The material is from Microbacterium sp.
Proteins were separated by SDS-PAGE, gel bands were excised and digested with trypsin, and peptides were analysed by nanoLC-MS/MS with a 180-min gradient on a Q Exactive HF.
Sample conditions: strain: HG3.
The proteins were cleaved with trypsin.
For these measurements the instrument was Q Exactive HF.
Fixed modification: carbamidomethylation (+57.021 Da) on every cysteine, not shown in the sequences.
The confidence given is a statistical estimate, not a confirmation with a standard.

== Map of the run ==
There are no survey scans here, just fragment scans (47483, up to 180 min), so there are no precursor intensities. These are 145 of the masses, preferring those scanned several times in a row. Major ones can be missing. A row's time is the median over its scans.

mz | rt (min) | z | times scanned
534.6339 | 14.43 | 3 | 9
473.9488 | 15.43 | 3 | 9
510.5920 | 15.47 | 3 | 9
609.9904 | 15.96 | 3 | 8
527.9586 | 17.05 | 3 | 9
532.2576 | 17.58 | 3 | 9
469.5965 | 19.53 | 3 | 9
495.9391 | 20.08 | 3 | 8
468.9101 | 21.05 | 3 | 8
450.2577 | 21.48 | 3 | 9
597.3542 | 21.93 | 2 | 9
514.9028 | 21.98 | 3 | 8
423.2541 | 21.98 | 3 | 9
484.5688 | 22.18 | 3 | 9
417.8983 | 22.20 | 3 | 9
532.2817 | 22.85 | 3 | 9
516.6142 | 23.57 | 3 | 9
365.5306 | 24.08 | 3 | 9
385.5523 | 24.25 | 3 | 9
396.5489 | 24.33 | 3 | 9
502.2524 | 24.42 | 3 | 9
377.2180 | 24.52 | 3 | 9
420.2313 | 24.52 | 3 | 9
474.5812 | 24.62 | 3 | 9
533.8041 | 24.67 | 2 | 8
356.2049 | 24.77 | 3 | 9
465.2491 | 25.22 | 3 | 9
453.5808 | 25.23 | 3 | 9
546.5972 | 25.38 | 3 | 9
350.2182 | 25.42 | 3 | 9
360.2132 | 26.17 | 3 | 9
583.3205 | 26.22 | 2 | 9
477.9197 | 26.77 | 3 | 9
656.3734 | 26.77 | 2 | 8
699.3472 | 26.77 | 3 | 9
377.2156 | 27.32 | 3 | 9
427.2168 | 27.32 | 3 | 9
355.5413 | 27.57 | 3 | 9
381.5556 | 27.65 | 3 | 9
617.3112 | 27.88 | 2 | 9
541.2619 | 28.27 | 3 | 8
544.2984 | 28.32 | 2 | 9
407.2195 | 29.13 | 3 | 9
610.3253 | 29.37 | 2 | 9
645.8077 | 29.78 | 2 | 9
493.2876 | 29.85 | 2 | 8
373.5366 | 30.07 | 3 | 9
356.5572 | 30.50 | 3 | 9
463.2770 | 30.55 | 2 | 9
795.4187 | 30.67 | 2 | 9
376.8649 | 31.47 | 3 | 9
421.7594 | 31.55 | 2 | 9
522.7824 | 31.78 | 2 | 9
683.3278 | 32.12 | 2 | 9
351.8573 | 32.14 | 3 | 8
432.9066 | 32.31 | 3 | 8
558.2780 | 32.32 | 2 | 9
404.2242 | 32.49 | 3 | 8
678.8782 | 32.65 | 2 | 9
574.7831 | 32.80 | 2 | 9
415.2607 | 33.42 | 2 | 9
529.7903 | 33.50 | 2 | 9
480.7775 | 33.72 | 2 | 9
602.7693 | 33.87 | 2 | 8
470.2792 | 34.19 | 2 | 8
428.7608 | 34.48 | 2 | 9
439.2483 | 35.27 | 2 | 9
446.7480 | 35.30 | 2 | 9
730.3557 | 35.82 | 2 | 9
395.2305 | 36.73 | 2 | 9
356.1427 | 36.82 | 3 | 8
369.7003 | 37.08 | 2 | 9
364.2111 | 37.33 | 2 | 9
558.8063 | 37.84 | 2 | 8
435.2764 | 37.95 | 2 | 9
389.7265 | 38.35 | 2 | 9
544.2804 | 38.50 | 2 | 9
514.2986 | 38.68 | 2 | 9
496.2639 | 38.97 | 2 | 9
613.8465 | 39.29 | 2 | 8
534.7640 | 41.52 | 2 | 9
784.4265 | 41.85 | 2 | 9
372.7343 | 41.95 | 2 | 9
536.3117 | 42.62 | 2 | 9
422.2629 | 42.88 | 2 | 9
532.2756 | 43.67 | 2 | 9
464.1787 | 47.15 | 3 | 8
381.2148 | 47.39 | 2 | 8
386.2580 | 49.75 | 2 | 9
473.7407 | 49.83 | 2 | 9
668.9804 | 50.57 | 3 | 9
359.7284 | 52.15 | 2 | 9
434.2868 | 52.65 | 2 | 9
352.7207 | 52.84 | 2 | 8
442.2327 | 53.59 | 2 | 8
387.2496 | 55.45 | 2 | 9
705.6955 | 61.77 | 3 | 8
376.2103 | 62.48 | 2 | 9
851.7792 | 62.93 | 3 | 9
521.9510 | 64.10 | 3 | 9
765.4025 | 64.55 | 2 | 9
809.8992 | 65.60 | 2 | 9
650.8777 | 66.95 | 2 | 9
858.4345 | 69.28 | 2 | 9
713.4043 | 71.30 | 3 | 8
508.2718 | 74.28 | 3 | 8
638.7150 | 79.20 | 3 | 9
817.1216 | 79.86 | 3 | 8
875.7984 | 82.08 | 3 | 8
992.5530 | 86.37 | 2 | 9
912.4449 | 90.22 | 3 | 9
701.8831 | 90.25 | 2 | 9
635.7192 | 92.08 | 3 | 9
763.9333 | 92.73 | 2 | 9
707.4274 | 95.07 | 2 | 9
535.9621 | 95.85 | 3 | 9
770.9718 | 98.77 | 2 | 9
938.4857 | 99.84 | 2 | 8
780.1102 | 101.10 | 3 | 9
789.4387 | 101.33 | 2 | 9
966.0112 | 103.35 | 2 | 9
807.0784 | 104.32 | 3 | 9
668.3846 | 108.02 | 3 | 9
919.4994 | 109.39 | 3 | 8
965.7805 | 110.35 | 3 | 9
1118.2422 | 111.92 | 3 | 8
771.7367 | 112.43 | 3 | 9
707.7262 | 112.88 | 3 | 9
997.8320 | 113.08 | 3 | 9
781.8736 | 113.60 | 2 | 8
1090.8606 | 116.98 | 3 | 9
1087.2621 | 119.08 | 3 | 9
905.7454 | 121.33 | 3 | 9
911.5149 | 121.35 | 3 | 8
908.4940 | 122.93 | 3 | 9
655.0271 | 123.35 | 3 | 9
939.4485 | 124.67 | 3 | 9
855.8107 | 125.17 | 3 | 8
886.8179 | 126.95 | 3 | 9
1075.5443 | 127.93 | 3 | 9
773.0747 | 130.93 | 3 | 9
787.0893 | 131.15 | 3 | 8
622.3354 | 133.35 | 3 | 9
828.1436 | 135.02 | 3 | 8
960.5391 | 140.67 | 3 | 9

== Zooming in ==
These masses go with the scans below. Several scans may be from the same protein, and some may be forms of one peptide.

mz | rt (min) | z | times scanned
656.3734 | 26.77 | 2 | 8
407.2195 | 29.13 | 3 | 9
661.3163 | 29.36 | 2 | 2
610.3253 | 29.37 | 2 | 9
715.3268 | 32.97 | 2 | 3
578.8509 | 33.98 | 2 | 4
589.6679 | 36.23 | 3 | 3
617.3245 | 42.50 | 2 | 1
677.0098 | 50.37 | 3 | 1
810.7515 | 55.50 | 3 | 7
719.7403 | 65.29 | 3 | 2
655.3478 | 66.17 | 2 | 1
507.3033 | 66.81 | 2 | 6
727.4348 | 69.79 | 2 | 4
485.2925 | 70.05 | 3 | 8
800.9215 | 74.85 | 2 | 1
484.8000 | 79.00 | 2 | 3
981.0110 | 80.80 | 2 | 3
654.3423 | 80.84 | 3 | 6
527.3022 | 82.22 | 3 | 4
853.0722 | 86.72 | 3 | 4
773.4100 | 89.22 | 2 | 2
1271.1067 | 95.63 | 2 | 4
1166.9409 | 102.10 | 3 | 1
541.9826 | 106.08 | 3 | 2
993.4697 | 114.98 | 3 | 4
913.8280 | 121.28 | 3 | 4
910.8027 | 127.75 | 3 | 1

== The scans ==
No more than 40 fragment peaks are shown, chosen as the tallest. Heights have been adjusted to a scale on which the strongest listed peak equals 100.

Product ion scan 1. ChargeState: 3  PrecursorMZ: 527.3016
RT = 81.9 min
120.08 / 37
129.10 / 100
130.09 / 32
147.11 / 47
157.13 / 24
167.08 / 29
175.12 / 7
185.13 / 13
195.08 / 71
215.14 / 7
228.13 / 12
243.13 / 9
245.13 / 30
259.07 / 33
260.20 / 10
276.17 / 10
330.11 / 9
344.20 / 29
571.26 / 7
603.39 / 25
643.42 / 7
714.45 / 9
Ion assignments: nothing assigned
What it could be: no peptide assigned

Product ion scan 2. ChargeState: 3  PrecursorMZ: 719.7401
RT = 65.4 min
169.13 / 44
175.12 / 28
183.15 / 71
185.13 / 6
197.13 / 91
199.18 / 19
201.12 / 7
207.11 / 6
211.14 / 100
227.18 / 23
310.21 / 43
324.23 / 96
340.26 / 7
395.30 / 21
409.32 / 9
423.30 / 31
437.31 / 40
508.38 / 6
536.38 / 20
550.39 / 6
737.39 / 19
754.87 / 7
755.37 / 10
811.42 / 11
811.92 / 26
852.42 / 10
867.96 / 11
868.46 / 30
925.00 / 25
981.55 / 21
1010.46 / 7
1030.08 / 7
Ion assignments:
| m/z | ion |
|---|---|
| 175.12 | y1+ +R |
| 737.39 | y7+ |
| 852.42 | y8+ +D |
| 754.87 | y14++ |
| 811.42 | y15++ +I |
| 867.96 | y16++ +L |
| 197.13 | b2+ +VP |
| 310.21 | b3+ +L |
| 423.30 | b4+ +L |
| 536.38 | b5+ +L |
| 169.13 | a2+ |
| 395.30 | a4+ |
| 324.23 | internal PLL |
| 340.26 | internal LLL |
| 437.31 | internal PLLL |
| 755.37 | y14++ M+1 |
What it could be:
  VPLLLIAGEKDRDAGTVSFR (very likely, 90%)

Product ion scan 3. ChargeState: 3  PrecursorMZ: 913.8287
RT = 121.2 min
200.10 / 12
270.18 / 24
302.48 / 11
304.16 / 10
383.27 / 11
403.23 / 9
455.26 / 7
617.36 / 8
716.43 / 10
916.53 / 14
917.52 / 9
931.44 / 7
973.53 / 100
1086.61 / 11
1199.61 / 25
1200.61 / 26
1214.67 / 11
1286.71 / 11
Ion assignments:
| m/z | ion |
|---|---|
| 304.16 | y2+ +ER |
| 403.23 | y3+ +V |
| 617.36 | y5+ +TL |
| 716.43 | y6+ +V |
| 916.53 | y8+ +AE |
| 973.53 | y9+ +G |
| 1086.61 | y10+ +L |
| 1214.67 | y11+ +Q |
| 270.18 | b3+ +VAV |
| 383.27 | b4+ +L |
| 1199.61 | b14+ |
| 200.10 | internal AQ |
| 1200.61 | b14+ M+1 |
What it could be:
  VAVLGGGPGGYEAALAAAQLGAEVTLVER (very likely, 90%)

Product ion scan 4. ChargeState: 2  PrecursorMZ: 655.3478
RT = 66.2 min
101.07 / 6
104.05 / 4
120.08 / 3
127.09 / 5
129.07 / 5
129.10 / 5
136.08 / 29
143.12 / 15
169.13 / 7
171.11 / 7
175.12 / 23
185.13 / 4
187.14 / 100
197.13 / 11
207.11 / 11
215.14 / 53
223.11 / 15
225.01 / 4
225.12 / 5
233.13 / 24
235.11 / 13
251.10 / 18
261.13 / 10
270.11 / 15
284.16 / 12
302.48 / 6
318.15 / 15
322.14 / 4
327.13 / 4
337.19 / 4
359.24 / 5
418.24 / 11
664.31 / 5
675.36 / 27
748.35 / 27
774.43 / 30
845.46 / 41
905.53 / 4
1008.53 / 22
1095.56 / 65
Ion assignments:
| m/z | ion |
|---|---|
| 175.12 | y1+ +R |
| 359.24 | y3+ +AL |
| 675.36 | y6+ +NMA |
| 774.43 | y7+ +V |
| 845.46 | y8+ +A |
| 1008.53 | y9+ +Y |
| 1095.56 | y10+ +S |
| 215.14 | b2+ +TL |
| 197.13 | b2-H2O+ |
| 284.16 | b3-H2O+ |
| 187.14 | a2+ |
| 143.12 | internal AV-CO |
| 171.11 | internal AV |
| 185.13 | internal AL |
| 207.11 | internal YA-CO |
| 223.11 | internal SY-CO |
| 235.11 | internal YA |
| 251.10 | internal SY |
| 322.14 | internal SYA |
| 104.05 | M immonium |
| 136.08 | Y immonium |
What it could be:
  TLSYAVNMAALR (very likely, 95%)
  TLSYAVNMAAIR (long shot, 5%)
I/L variants: identical fragment masses.

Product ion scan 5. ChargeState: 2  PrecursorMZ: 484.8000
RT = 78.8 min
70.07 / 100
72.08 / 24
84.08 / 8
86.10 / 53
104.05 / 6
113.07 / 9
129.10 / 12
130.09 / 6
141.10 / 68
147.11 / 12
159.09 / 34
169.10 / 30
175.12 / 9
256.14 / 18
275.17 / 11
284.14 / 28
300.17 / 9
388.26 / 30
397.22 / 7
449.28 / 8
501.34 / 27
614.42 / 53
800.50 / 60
Ion assignments:
| m/z | ion |
|---|---|
| 147.11 | y1+ +K |
| 275.17 | y3+ +GA |
| 388.26 | y4+ +L |
| 501.34 | y5+ +L |
| 614.42 | y6+ +L |
| 800.50 | y7+ +W |
| 449.28 | y8++ +P |
| 169.10 | b2+ +AP |
| 129.10 | y1-H2O+ |
| 130.09 | y1-NH3+ |
| 141.10 | a2+ |
| 256.14 | internal PW-CO |
| 284.14 | internal PW |
| 300.17 | internal WL |
| 70.07 | P immonium |
| 84.08 | K-NH3 immonium |
| 86.10 | L/I immonium |
| 159.09 | W immonium |
What it could be:
  APWLLLGAK (near certain, 99%)

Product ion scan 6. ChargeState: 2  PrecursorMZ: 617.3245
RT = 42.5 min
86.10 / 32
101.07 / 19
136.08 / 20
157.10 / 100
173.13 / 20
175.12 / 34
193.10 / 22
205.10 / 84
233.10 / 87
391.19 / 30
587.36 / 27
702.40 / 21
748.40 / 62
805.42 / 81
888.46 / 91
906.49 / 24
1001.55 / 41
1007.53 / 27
Ion assignments:
| m/z | ion |
|---|---|
| 175.12 | y1+ +R |
| 587.36 | y5+ |
| 702.40 | y6+ +D |
| 888.46 | y7+ +W |
| 1001.55 | y8+ +L |
| 233.10 | b2+ +TM |
| 205.10 | a2+ |
| 86.10 | L/I immonium |
What it could be:
  TMLWDNGLKR (near certain, 99%)

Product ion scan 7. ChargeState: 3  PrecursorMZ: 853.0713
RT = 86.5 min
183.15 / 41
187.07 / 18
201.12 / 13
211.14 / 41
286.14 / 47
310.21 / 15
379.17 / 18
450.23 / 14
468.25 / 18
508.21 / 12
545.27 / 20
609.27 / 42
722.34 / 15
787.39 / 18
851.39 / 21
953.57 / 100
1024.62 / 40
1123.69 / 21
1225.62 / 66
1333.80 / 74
Ion assignments:
| m/z | ion |
|---|---|
| 379.17 | y3+ +GM(+15.99)R |
| 508.21 | y4+ +E |
| 609.27 | y5+ +T |
| 722.34 | y6+ +L |
| 851.39 | y7+ +E |
| 187.07 | b2+ +EG |
| 286.14 | b3+ +V |
| 545.27 | y5-CH4SO+ |
| 468.25 | b5-H2O+ |
What it could be:
  EGVVTVEESQTFGTELELTEGM(+15.99)R (very likely, 90%)

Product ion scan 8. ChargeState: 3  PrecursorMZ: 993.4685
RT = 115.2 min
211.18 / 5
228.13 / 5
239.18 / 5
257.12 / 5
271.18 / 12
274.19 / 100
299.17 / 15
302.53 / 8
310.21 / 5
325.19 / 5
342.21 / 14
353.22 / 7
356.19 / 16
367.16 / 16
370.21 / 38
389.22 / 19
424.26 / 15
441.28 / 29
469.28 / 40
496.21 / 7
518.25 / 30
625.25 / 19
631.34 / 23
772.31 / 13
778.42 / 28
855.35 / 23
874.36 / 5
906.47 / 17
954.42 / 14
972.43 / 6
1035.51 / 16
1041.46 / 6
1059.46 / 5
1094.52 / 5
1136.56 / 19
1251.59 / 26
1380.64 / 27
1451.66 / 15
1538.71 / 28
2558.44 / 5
Ion assignments:
| m/z | ion |
|---|---|
| 274.19 | y2+ +VR |
| 389.22 | y3+ +D |
| 518.25 | y4+ +E |
| 631.34 | y5+ +I |
| 778.42 | y6+ +F |
| 906.47 | y7+ +Q |
| 1035.51 | y8+ +E |
| 1136.56 | y9+ +T |
| 1251.59 | y10+ +D |
| 1380.64 | y11+ +E |
| 1451.66 | y12+ +A |
| 1538.71 | y13+ +S |
| 299.17 | b4+ |
| 356.19 | b5+ +G |
| 469.28 | b6+ +L |
| 271.18 | a4+ |
| 441.28 | a6+ |
| 228.13 | internal VAG |
| 325.19 | internal GGLP |
| 367.16 | internal PGPD |
| 496.21 | internal PGPDE |
| 625.25 | internal PGPDEE |
What it could be:
  AVAGGLPGPDEEFTVSAEDTEQFIEDVR (near certain, 98%)

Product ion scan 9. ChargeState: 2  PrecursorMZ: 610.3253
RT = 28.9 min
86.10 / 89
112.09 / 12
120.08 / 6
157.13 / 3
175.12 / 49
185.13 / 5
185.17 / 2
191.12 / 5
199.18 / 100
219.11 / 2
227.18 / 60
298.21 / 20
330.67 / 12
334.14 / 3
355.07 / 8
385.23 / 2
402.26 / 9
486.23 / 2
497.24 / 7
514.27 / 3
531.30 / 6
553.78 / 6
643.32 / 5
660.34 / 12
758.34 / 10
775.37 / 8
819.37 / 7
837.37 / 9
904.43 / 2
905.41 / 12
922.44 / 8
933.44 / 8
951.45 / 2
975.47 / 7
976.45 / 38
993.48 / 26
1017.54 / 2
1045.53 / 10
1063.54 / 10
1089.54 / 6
Ion assignments:
| m/z | ion |
|---|---|
| 175.12 | y1+ +R |
| 402.26 | y3+ +AR |
| 531.30 | y4+ +E |
| 660.34 | y5+ +E |
| 330.67 | y5++ |
| 775.37 | y6+ +D |
| 922.44 | y7+ +F |
| 993.48 | y8+ +A |
| 497.24 | y8++ |
| 553.78 | y9++ +I |
| 227.18 | b2+ +II |
| 298.21 | b3+ +A |
| 1045.53 | b9+ |
| 385.23 | y3-NH3+ |
| 514.27 | y4-NH3+ |
| 643.32 | y5-NH3+ |
| 758.34 | y6-NH3+ |
| 904.43 | y7-H2O+ |
| 905.41 | y7-NH3+ |
| 975.47 | y8-H2O+ |
| 976.45 | y8-NH3+ |
| 1089.54 | y9-NH3+ |
| 199.18 | a2+ |
| 1017.54 | a9+ |
| 157.13 | internal IA-CO |
| 185.13 | internal IA |
| 191.12 | internal AF-CO |
| 219.11 | internal AF |
| 334.14 | internal AFD |
| 486.23 | internal EEAR |
| 86.10 | L/I immonium |
| 112.09 | R-NH3 immonium |
| 120.08 | F immonium |
What it could be:
  IIAFDEEARR (near certain, 99%)

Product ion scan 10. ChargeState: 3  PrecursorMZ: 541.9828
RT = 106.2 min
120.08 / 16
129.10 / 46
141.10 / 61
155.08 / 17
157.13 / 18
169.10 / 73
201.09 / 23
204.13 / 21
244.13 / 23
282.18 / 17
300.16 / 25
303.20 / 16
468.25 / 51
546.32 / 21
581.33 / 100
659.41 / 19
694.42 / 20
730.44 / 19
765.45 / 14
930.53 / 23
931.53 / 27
Ion assignments:
| m/z | ion |
|---|---|
| 204.13 | y2+ +GK |
| 303.20 | y3+ +V |
| 546.32 | y5+ +DK |
| 659.41 | y6+ +I |
| 730.44 | y7+ +A |
| 930.53 | y9+ +AE |
| 169.10 | b2+ +PA |
| 282.18 | b3+ +I |
| 468.25 | b5+ +GE |
| 581.33 | b6+ +L |
| 694.42 | b7+ +I |
| 765.45 | b8+ +A |
| 129.10 | y1-H2O+ |
| 141.10 | a2+ |
| 201.09 | internal AE |
| 244.13 | internal DK |
| 300.16 | internal IGE |
| 931.53 | y9+ M+1 |
What it could be:
  PAIGELIAEAIDKVGK (near certain, 99%)

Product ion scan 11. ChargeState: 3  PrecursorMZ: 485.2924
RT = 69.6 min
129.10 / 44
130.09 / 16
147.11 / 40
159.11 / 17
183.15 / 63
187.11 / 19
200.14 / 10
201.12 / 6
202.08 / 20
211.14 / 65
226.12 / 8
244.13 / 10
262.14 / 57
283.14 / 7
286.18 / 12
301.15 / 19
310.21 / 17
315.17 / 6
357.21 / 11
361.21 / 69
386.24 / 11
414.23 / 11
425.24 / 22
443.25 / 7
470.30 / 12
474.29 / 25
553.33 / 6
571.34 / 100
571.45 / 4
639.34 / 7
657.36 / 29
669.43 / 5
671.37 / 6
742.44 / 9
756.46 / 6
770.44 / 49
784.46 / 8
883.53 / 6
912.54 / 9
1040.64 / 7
Ion assignments:
| m/z | ion |
|---|---|
| 147.11 | y1+ +K |
| 262.14 | y2+ +D |
| 361.21 | y3+ +V |
| 474.29 | y4+ +I |
| 571.34 | y5+ +P |
| 286.18 | y5++ |
| 912.54 | y8+ +DLL |
| 1040.64 | y9+ +K |
| 187.11 | b2+ +VS |
| 301.15 | b3+ +N |
| 414.23 | b4+ +I |
| 657.36 | b6+ +KD |
| 770.44 | b7+ +L |
| 883.53 | b8+ +L |
| 129.10 | y1-H2O+ |
| 130.09 | y1-NH3+ |
| 244.13 | y2-H2O+ |
| 553.33 | y5-H2O+ |
| 283.14 | b3-H2O+ |
| 639.34 | b6-H2O+ |
| 159.11 | a2+ |
| 386.24 | a4+ |
| 742.44 | a7+ |
| 183.15 | internal LP-CO |
| 202.08 | internal SN |
| 211.14 | internal LP |
| 310.21 | internal PIV |
| 315.17 | internal SNI |
| 357.21 | internal IKD |
| 425.24 | internal PIVD |
| 470.30 | internal IKDL |
What it could be:
  VSNIKDLLPIVDK (near certain, 99%)

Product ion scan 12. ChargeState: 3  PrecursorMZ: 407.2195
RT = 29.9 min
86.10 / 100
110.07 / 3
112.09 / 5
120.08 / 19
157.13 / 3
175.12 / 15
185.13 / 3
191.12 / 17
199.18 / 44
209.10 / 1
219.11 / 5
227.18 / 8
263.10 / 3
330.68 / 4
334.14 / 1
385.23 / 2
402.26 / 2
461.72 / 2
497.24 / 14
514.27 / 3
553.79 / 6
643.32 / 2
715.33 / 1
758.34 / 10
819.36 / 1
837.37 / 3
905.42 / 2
The same neutral mass as scan 9, at another charge. Shared peaks include scan 9's b2+, y1+, y3+, y5++, y8++ and y9++.
Ion assignments:
| m/z | ion |
|---|---|
| 175.12 | y1+ +R |
| 402.26 | y3+ +AR |
| 330.68 | y5++ +EE |
| 461.72 | y7++ +FD |
| 497.24 | y8++ +A |
| 553.79 | y9++ +I |
| 227.18 | b2+ +II |
| 385.23 | y3-NH3+ |
| 514.27 | y4-NH3+ |
| 643.32 | y5-NH3+ |
| 758.34 | y6-NH3+ |
| 199.18 | a2+ |
| 157.13 | internal IA-CO |
| 185.13 | internal IA |
| 191.12 | internal AF-CO |
| 219.11 | internal AF |
| 263.10 | internal FD |
| 334.14 | internal AFD |
| 86.10 | L/I immonium |
| 112.09 | R-NH3 immonium |
| 120.08 | F immonium |
What it could be:
  IIAFDEEARR (near certain, 99%)

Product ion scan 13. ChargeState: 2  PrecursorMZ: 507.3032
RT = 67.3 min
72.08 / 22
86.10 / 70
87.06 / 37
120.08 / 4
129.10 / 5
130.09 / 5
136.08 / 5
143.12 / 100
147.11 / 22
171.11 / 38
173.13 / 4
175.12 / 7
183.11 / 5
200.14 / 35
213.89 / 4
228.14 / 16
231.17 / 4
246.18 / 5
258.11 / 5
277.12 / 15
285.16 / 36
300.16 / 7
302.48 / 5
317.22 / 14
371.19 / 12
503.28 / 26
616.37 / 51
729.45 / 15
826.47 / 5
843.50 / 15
Ion assignments:
| m/z | ion |
|---|---|
| 147.11 | y1+ +K |
| 246.18 | y2+ +V |
| 317.22 | y3+ +A |
| 503.28 | y5+ +AD |
| 616.37 | y6+ +L |
| 729.45 | y7+ +I |
| 843.50 | y8+ +N |
| 171.11 | b2+ +GL |
| 285.16 | b3+ +N |
| 129.10 | y1-H2O+ |
| 130.09 | y1-NH3+ |
| 826.47 | y8-NH3+ |
| 143.12 | a2+ |
| 200.14 | internal LN-CO |
| 228.14 | internal LN |
| 258.11 | internal ADA |
| 300.16 | internal LAD |
| 371.19 | internal LADA |
| 72.08 | V immonium |
| 86.10 | L/I immonium |
| 87.06 | N immonium |
What it could be:
  GLNILADAVK (near certain, 99%)

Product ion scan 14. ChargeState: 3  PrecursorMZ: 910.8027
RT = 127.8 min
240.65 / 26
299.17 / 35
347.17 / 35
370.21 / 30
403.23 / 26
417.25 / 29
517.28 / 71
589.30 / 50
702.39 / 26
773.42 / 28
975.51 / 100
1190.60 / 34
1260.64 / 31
Ion assignments:
| m/z | ion |
|---|---|
| 417.25 | y3+ +ELR |
| 589.30 | y5+ +GD |
| 702.39 | y6+ +L |
| 773.42 | y7+ +A |
| 975.51 | y9+ +TT |
| 1260.64 | y12+ +ADV |
| 299.17 | b3+ +AVQ |
| 370.21 | b4+ +A |
| 517.28 | b5+ +F |
| 347.17 | internal QAF |
What it could be:
  AVQAFIPIDSDAELADVTTALGDELR (very likely, 90%)

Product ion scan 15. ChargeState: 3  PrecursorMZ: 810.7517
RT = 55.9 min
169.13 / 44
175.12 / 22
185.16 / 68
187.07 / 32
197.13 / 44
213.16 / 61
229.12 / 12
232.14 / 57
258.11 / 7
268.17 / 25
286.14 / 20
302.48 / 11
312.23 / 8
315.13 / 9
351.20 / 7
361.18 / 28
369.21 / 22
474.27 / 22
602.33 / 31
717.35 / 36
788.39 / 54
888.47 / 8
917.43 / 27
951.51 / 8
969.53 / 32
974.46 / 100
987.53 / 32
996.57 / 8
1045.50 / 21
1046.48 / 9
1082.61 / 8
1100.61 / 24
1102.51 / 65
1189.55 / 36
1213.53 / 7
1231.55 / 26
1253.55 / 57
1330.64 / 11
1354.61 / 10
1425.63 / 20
Ion assignments:
| m/z | ion |
|---|---|
| 175.12 | y1+ +R |
| 232.14 | y2+ +G |
| 361.18 | y3+ +E |
| 474.27 | y4+ +I |
| 602.33 | y5+ +Q |
| 717.35 | y6+ +D |
| 788.39 | y7+ +A |
| 917.43 | y8+ +E |
| 974.46 | y9+ +G |
| 1045.50 | y10+ +A |
| 1102.51 | y11+ +G |
| 1231.55 | y12+ +E |
| 1330.64 | y13+ +V |
| 213.16 | b2+ +VI |
| 312.23 | b3+ +V |
| 987.53 | b9+ |
| 1100.61 | b10+ +I |
| 229.12 | y4-NH3++ |
| 1213.53 | y12-H2O+ |
| 969.53 | b9-H2O+ |
| 1082.61 | b10-H2O+ |
| 185.16 | a2+ |
| 187.07 | internal EG |
| 258.11 | internal EGA |
| 286.14 | internal VEG |
| 315.13 | internal ADQ |
What it could be:
  VIVTKDETTIVEGAGEADQIEGR (near certain, 99%)

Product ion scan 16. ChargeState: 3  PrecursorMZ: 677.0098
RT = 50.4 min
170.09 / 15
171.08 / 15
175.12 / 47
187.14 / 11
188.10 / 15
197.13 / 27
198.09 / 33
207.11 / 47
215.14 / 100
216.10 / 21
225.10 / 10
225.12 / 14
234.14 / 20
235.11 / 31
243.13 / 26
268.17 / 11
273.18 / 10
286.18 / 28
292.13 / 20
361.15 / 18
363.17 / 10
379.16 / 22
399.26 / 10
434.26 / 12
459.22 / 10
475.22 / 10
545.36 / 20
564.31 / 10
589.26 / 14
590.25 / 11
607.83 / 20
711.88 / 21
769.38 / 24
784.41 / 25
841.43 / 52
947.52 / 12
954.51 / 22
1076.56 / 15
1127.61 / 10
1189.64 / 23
Ion assignments:
| m/z | ion |
|---|---|
| 175.12 | y1+ +R |
| 545.36 | y4+ +TLR |
| 273.18 | y4++ |
| 1127.61 | y10+ |
| 564.31 | y10++ |
| 607.83 | y11++ +S |
| 711.88 | y13++ +AH |
| 769.38 | y14++ +D |
| 216.10 | b2+ +QS |
| 379.16 | b3+ +Y |
| 198.09 | b2-H2O+ |
| 361.15 | b3-H2O+ |
| 475.22 | b4-NH3+ |
| 589.26 | b5-H2O+ |
| 590.25 | b5-NH3+ |
| 188.10 | a2+ |
What it could be:
  QSYLDAHSPEGLADTLRR (very likely, 90%)
Likely interfering peptide: ELAYAYQLEEQKQSLSK, 3+, precursor 676.68. Ions: y2+ 234.14, b2+ 243.13, y4+ 434.26, y8+ 947.52, y9+ 1076.56, y10+ 1189.64

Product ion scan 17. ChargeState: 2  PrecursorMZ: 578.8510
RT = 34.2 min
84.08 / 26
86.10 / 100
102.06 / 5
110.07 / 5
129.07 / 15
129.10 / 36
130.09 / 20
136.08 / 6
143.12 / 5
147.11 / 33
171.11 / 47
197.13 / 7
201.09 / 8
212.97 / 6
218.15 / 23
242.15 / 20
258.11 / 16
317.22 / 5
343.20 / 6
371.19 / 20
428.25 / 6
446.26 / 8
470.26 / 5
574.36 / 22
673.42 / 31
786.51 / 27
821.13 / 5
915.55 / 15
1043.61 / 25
Ion assignments:
| m/z | ion |
|---|---|
| 147.11 | y1+ +K |
| 218.15 | y2+ +A |
| 317.22 | y3+ +V |
| 446.26 | y4+ +E |
| 574.36 | y5+ +K |
| 673.42 | y6+ +V |
| 786.51 | y7+ +L |
| 915.55 | y8+ +E |
| 1043.61 | y10+ +GA |
| 171.11 | b2+ +IG |
| 242.15 | b3+ +A |
| 371.19 | b4+ +E |
| 129.10 | y1-H2O+ |
| 130.09 | y1-NH3+ |
| 428.25 | y4-H2O+ |
| 143.12 | a2+ |
| 343.20 | a4+ |
| 129.07 | internal GA |
| 201.09 | internal AE |
| 258.11 | internal GAE |
| 84.08 | K-NH3 immonium |
| 86.10 | L/I immonium |
| 102.06 | E immonium |
What it could be:
  IGAELVKEVAK (near certain, 99%)

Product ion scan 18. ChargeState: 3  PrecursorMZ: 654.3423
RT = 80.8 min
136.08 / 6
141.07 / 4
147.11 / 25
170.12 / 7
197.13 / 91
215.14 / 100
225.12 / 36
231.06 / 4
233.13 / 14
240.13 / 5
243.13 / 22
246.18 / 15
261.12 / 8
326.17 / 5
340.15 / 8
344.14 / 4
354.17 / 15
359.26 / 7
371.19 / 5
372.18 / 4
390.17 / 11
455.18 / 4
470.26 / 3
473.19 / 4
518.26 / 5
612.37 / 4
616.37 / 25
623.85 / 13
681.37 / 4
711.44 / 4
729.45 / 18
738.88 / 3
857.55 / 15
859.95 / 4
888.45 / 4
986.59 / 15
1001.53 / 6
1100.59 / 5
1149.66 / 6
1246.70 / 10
Ion assignments:
| m/z | ion |
|---|---|
| 147.11 | y1+ +K |
| 246.18 | y2+ +V |
| 359.26 | y3+ +L |
| 616.37 | y6+ +GAE |
| 729.45 | y7+ +I |
| 857.55 | y8+ +K |
| 986.59 | y9+ +E |
| 1149.66 | y10+ +Y |
| 1246.70 | y11+ +P |
| 623.85 | y11++ |
| 681.37 | y12++ +D |
| 738.88 | y13++ +D |
| 859.95 | y15++ +EL |
| 243.13 | b2+ +EI |
| 372.18 | b3+ +E |
| 711.44 | y7-H2O+ |
| 225.12 | b2-H2O+ |
| 354.17 | b3-H2O+ |
| 215.14 | a2+ |
| 231.06 | internal DD |
| 233.13 | internal PY-CO |
| 261.12 | internal PY |
| 344.14 | internal LDD |
| 371.19 | internal IGAE |
| 390.17 | internal PYE |
| 473.19 | internal ELDD |
| 518.26 | internal PYEK |
| 136.08 | Y immonium |
What it could be:
  EIELDDPYEKIGAELVK (near certain, 99%)

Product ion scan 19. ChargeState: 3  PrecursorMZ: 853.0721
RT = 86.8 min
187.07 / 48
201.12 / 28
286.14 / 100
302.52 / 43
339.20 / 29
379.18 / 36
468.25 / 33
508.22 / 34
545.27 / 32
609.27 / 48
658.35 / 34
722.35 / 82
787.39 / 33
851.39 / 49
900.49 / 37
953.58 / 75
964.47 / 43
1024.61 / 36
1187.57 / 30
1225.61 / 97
The same precursor as scan 7 and at about the same time. The peaks in common include scan 7's b2+, b3+, y3+, y4+, y5+, y6+ and y7+.
Ion assignments:
| m/z | ion |
|---|---|
| 379.18 | y3+ +GM(+15.99)R |
| 508.22 | y4+ +E |
| 609.27 | y5+ +T |
| 722.35 | y6+ +L |
| 851.39 | y7+ +E |
| 964.47 | y8+ +L |
| 187.07 | b2+ +EG |
| 286.14 | b3+ +V |
| 545.27 | y5-CH4SO+ |
| 658.35 | y6-CH4SO+ |
| 787.39 | y7-CH4SO+ |
| 468.25 | b5-H2O+ |
| 201.12 | internal VT |
What it could be:
  EGVVTVEESQTFGTELELTEGM(+15.99)R (very likely, 90%)

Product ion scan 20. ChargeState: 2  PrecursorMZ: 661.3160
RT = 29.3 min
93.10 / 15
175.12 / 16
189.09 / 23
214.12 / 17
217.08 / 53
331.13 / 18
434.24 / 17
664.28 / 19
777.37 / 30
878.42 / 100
Ion assignments:
| m/z | ion |
|---|---|
| 175.12 | y1+ +R |
| 434.24 | y4+ +SAT |
| 664.28 | y6+ +DD |
| 777.37 | y7+ +I |
| 878.42 | y8+ +T |
| 217.08 | b2+ +SE |
| 331.13 | b3+ +N |
| 189.09 | a2+ |
What it could be:
  SENLTIDDSATR (near certain, 99%)

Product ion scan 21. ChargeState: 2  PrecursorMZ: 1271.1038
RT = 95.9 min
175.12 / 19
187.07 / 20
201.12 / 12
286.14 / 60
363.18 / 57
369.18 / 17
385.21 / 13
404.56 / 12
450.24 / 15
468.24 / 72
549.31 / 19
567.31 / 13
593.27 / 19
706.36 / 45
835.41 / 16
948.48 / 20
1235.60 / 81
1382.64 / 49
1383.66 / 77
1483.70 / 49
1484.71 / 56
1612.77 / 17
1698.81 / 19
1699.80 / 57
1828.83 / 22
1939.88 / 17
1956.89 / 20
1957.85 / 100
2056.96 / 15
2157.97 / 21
Relative to scan 7, this peptide measures about 16.00 Da lighter. The peaks in common include that scan's b2+ and b3+. Shifted by that mass: that scan's y3+ to 363.18, y5+ to 593.27, y7+ to 835.41.
Ion assignments:
| m/z | ion |
|---|---|
| 175.12 | y1+ +R |
| 363.18 | y3+ +GM |
| 593.27 | y5+ +TE |
| 706.36 | y6+ +L |
| 835.41 | y7+ +E |
| 948.48 | y8+ +L |
| 1235.60 | y11+ +GTE |
| 1382.64 | y12+ +F |
| 1483.70 | y13+ +T |
| 1698.81 | y15+ +SQ |
| 1956.89 | y17+ +EE |
| 187.07 | b2+ +EG |
| 286.14 | b3+ +V |
| 385.21 | b4+ +V |
| 1939.88 | y17-NH3+ |
| 468.24 | b5-H2O+ |
| 567.31 | b6-H2O+ |
| 201.12 | internal VT |
| 1383.66 | y12+ M+1 |
| 1484.71 | y13+ M+1 |
What it could be:
  EGVVTVEESQTFGTELELTEGMR (near certain, 99%)

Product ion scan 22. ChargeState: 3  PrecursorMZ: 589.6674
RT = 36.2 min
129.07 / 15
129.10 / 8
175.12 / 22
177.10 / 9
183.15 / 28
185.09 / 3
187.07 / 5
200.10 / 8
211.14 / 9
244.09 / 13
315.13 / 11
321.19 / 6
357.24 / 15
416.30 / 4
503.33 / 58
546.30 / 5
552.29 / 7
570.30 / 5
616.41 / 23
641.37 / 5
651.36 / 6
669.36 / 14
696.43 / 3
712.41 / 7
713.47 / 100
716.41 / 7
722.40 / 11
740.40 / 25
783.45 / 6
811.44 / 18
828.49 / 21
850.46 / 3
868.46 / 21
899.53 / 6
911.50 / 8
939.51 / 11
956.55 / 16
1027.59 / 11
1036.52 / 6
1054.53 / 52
Ion assignments:
| m/z | ion |
|---|---|
| 175.12 | y1+ +R |
| 416.30 | y3+ +LK |
| 503.33 | y4+ +S |
| 616.41 | y5+ +I |
| 713.47 | y6+ +P |
| 357.24 | y6++ |
| 828.49 | y7+ +D |
| 899.53 | y8+ +A |
| 956.55 | y9+ +G |
| 1027.59 | y10+ +A |
| 187.07 | b2+ +EG |
| 570.30 | b5+ +LRN |
| 669.36 | b6+ +V |
| 740.40 | b7+ +A |
| 811.44 | b8+ +A |
| 868.46 | b9+ +G |
| 939.51 | b10+ +A |
| 1054.53 | b11+ +D |
| 696.43 | y6-NH3+ |
| 552.29 | b5-H2O+ |
| 651.36 | b6-H2O+ |
| 722.40 | b7-H2O+ |
| 850.46 | b9-H2O+ |
| 1036.52 | b11-H2O+ |
| 641.37 | a6+ |
| 712.41 | a7+ |
| 783.45 | a8+ |
| 911.50 | a10+ |
| 129.07 | internal AG |
| 183.15 | internal PI-CO |
| 200.10 | internal AAG |
| 211.14 | internal PI |
| 244.09 | internal GAD |
| 315.13 | internal AGAD |
What it could be:
  EGLRNVAAGADPISLKR (near certain, 99%)

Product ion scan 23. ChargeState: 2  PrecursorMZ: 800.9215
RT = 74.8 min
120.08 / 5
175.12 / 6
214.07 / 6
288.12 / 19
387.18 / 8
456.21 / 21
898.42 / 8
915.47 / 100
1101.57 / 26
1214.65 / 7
Ion assignments:
| m/z | ion |
|---|---|
| 175.12 | y1+ +R |
| 1101.57 | y11+ |
| 1214.65 | y12+ +L |
| 387.18 | b4+ |
What it could be:
  IASDLAM(+15.99)PVGSIGPTR (toss-up, 60%)

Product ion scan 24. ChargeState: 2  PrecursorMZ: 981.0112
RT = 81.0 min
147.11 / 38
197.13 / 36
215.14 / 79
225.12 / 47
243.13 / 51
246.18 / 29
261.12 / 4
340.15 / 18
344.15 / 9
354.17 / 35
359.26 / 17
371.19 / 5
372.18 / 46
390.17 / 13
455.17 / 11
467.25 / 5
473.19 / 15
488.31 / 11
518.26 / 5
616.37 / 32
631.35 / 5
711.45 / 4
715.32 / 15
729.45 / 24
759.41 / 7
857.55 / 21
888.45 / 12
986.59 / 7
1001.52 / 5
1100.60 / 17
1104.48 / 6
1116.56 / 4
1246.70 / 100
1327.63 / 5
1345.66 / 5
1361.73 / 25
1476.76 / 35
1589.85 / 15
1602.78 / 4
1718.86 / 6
Same neutral mass as scan 18, at another charge and at about the same time. Recurring here: that scan's y1+, y2+, y3+, y6+, y7+, y8+, y9+ and y11+.
Ion assignments:
| m/z | ion |
|---|---|
| 147.11 | y1+ +K |
| 246.18 | y2+ +V |
| 359.26 | y3+ +L |
| 488.31 | y4+ +E |
| 616.37 | y6+ +GA |
| 729.45 | y7+ +I |
| 857.55 | y8+ +K |
| 986.59 | y9+ +E |
| 1246.70 | y11+ +PY |
| 1361.73 | y12+ +D |
| 1476.76 | y13+ +D |
| 1589.85 | y14+ +L |
| 243.13 | b2+ +EI |
| 372.18 | b3+ +E |
| 715.32 | b6+ +LDD |
| 1104.48 | b9+ +PYE |
| 1345.66 | b11+ +KI |
| 711.45 | y7-H2O+ |
| 225.12 | b2-H2O+ |
| 354.17 | b3-H2O+ |
| 467.25 | b4-H2O+ |
| 1327.63 | b11-H2O+ |
| 215.14 | a2+ |
| 261.12 | internal PY |
| 371.19 | internal IGAE |
| 390.17 | internal PYE |
| 473.19 | internal ELDD |
| 518.26 | internal PYEK |
| 631.35 | internal PYEKI |
What it could be:
  EIELDDPYEKIGAELVK (near certain, 99%)

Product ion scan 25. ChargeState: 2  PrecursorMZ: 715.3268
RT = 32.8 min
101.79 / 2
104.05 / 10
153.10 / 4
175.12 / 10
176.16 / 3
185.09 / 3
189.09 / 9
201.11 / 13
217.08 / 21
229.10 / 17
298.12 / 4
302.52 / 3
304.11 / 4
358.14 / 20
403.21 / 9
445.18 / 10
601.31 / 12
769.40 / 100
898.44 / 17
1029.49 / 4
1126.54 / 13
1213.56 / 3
Ion assignments:
| m/z | ion |
|---|---|
| 175.12 | y1+ +R |
| 403.21 | y3+ +PM |
| 601.31 | y5+ +PT |
| 769.40 | y7+ +PA |
| 898.44 | y8+ +E |
| 1029.49 | y9+ +M |
| 1126.54 | y10+ +P |
| 1213.56 | y11+ +S |
| 217.08 | b2+ +SE |
| 304.11 | b3+ +S |
| 189.09 | a2+ |
| 185.09 | internal SP |
| 201.11 | internal PM-CO |
| 229.10 | internal PM |
| 358.14 | internal PME |
| 445.18 | internal ESPM |
| 104.05 | M immonium |
What it could be:
  SESPMEPAPTPMR (near certain, 99%)

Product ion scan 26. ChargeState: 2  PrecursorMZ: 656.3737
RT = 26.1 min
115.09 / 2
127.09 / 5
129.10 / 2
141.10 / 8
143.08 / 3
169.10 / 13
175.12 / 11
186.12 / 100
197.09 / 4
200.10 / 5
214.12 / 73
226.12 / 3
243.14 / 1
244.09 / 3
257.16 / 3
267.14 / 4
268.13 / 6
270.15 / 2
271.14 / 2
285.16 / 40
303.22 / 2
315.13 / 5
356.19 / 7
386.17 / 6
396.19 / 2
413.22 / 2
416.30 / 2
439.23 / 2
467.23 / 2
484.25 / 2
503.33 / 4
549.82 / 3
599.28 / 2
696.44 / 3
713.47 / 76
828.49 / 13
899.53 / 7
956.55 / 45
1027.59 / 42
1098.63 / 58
Compared with scan 22, the neutral mass is about 455.25 Da lighter. Shared peaks include that scan's y1+, y3+, y4+, y6+, y7+, y8+, y9+ and y10+. Moved by the same mass: that scan's b6+ to 214.12 (b2+ here), b7+ to 285.16 (b3+ here), b8+ to 356.19 (b4+ here), b9+ to 413.22 (b5+ here), b10+ to 484.25 (b6+ here).
Ion assignments:
| m/z | ion |
|---|---|
| 175.12 | y1+ +R |
| 303.22 | y2+ +K |
| 416.30 | y3+ +L |
| 503.33 | y4+ +S |
| 713.47 | y6+ +PI |
| 828.49 | y7+ +D |
| 899.53 | y8+ +A |
| 956.55 | y9+ +G |
| 1027.59 | y10+ +A |
| 1098.63 | y11+ +A |
| 549.82 | y11++ |
| 214.12 | b2+ +NV |
| 285.16 | b3+ +A |
| 356.19 | b4+ +A |
| 413.22 | b5+ +G |
| 484.25 | b6+ +A |
| 599.28 | b7+ +D |
| 696.44 | y6-NH3+ |
| 197.09 | b2-NH3+ |
| 267.14 | b3-H2O+ |
| 268.13 | b3-NH3+ |
| 396.19 | b5-NH3+ |
| 467.23 | b6-NH3+ |
| 186.12 | a2+ |
| 257.16 | a3+ |
| 115.09 | internal AA-CO |
| 143.08 | internal AA |
| 200.10 | internal AAG |
| 244.09 | internal GAD |
| 271.14 | internal AAGA |
| 315.13 | internal AGAD |
What it could be:
  NVAAGADPISLKR (near certain, 99%)

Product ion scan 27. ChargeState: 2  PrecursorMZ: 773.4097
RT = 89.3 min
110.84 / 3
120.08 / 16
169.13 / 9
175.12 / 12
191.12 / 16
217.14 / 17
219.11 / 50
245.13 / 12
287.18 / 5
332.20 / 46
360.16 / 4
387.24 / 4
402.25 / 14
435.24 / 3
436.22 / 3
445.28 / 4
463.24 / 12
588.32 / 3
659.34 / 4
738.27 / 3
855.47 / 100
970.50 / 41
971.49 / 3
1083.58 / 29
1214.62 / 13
Ion assignments:
| m/z | ion |
|---|---|
| 175.12 | y1+ +R |
| 402.25 | y3+ +VQ |
| 659.34 | y6+ +AAD |
| 855.47 | y8+ +PV |
| 970.50 | y9+ +D |
| 1083.58 | y10+ +I |
| 1214.62 | y11+ +M |
| 219.11 | b2+ +FA |
| 332.20 | b3+ +L |
| 463.24 | b4+ +M |
| 191.12 | a2+ |
| 435.24 | a4+ |
| 217.14 | internal LM-CO |
| 245.13 | internal LM |
| 360.16 | internal MID |
| 120.08 | F immonium |
What it could be:
  FALMIDPVAADVQR (near certain, 99%)

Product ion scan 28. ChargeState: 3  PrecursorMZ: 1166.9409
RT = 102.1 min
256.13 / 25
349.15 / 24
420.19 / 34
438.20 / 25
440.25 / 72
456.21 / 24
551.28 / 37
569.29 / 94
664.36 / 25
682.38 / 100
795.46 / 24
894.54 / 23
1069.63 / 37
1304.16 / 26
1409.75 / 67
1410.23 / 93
Ion assignments:
| m/z | ion |
|---|---|
| 1069.63 | y11+ |
| 569.29 | b6+ |
| 682.38 | b7+ +I |
| 795.46 | b8+ +I |
| 894.54 | b9+ +V |
| 551.28 | b6-H2O+ |
| 664.36 | b7-H2O+ |
| 256.13 | internal GPT |
What it could be:
  LEGPTAIIVSTGQGGTDFDRVEADTIVVAVGASPR (toss-up, 60%)

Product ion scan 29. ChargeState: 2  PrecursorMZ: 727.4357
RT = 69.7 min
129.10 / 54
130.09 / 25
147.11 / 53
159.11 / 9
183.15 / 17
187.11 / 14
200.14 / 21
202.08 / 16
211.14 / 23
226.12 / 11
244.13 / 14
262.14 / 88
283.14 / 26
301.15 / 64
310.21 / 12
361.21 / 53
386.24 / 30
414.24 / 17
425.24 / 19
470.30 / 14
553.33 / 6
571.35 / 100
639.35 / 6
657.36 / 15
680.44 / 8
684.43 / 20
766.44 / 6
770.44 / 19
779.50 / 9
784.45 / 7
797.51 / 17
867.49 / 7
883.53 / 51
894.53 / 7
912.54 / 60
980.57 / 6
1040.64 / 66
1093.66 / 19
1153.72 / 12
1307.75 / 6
Same neutral mass as scan 11, in a different charge state and at about the same time. Shared peaks include that scan's b7+, b8+, y1+, y2+, y3+, y5+, y8+ and y9+.
Ion assignments:
| m/z | ion |
|---|---|
| 147.11 | y1+ +K |
| 262.14 | y2+ +D |
| 361.21 | y3+ +V |
| 571.35 | y5+ +PI |
| 684.43 | y6+ +L |
| 797.51 | y7+ +L |
| 912.54 | y8+ +D |
| 1040.64 | y9+ +K |
| 1153.72 | y10+ +I |
| 187.11 | b2+ +VS |
| 301.15 | b3+ +N |
| 414.24 | b4+ +I |
| 657.36 | b6+ +KD |
| 770.44 | b7+ +L |
| 883.53 | b8+ +L |
| 980.57 | b9+ +P |
| 1093.66 | b10+ +I |
| 1307.75 | b12+ +VD |
| 129.10 | y1-H2O+ |
| 130.09 | y1-NH3+ |
| 244.13 | y2-H2O+ |
| 553.33 | y5-H2O+ |
| 779.50 | y7-H2O+ |
| 894.53 | y8-H2O+ |
| 283.14 | b3-H2O+ |
| 639.35 | b6-H2O+ |
| 159.11 | a2+ |
| 386.24 | a4+ |
| 183.15 | internal LP-CO |
| 202.08 | internal SN |
| 211.14 | internal LP |
| 310.21 | internal PIV |
| 425.24 | internal PIVD |
| 470.30 | internal IKDL |
What it could be:
  VSNIKDLLPIVDK (near certain, 99%)

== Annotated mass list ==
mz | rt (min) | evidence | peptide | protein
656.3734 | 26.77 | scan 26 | NVAAGADPISLKR | groL
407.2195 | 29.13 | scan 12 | IIAFDEEARR | groL
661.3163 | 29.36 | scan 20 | SENLTIDDSATR | -
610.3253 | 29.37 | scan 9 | IIAFDEEARR | groL
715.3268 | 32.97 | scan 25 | SESPMEPAPTPMR | -
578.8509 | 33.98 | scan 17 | IGAELVKEVAK | groL
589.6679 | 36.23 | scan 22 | EGLRNVAAGADPISLKR | groL
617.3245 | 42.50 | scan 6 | TMLWDNGLKR | -
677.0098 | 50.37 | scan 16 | QSYLDAHSPEGLADTLRR | -
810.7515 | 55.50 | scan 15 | VIVTKDETTIVEGAGEADQIEGR | groL
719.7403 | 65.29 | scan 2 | VPLLLIAGEKDRDAGTVSFR | -
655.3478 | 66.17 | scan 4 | TLSYAVNMAALR | Aminodeoxychorismate lyase (A0ACD4B3C1)
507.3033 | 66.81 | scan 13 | GLNILADAVK | groL
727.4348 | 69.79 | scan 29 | VSNIKDLLPIVDK | groL
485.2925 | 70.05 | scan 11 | VSNIKDLLPIVDK | groL
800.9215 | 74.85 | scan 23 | IASDLAM(+15.99)PVGSIGPTR (uncertain) | -
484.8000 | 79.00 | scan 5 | APWLLLGAK | Aminodeoxychorismate lyase (A0ACD4B3C1)
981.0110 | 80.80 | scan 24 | EIELDDPYEKIGAELVK | groL
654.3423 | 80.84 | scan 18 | EIELDDPYEKIGAELVK | groL
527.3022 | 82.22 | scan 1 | unassigned | -
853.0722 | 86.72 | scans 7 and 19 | EGVVTVEESQTFGTELELTEGM(+15.99)R | groL
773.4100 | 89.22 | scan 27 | FALMIDPVAADVQR | Aminodeoxychorismate lyase (A0ACD4B3C1)
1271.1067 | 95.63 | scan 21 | EGVVTVEESQTFGTELELTEGMR | groL
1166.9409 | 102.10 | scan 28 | LEGPTAIIVSTGQGGTDFDRVEADTIVVAVGASPR (uncertain) | NAD(P)H-quinone dehydrogenase (A0AAD3ZYS6), if the peptide is right
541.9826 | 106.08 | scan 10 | PAIGELIAEAIDKVGK | groL
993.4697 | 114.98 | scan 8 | AVAGGLPGPDEEFTVSAEDTEQFIEDVR | -
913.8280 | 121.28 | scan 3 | VAVLGGGPGGYEAALAAAQLGAEVTLVER | NAD(P)H-quinone dehydrogenase (A0AAD3ZYS6)
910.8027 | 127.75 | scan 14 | AVQAFIPIDSDAELADVTTALGDELR | -

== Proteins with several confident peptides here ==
- Scans 4, 5 and 27: 3 peptides of Aminodeoxychorismate lyase (NMQ05_13780, A0ACD4B3C1, Microbacterium maritypicum). These scans cover residues 5-18 and 155-175 of its 294 residues.
- Scans 7, 9, 10, 11, 12, 13, 15, 17, 18, 19, 21, 22, 24, 26 and 29: 10 peptides of Chaperonin GroEL (groL, A0ACD4B3T3, Microbacterium maritypicum). These scans cover residues 4-13, 18-27, 58-78, 101-117, 154-192, 225-237 and 321-343 of its 539 residues.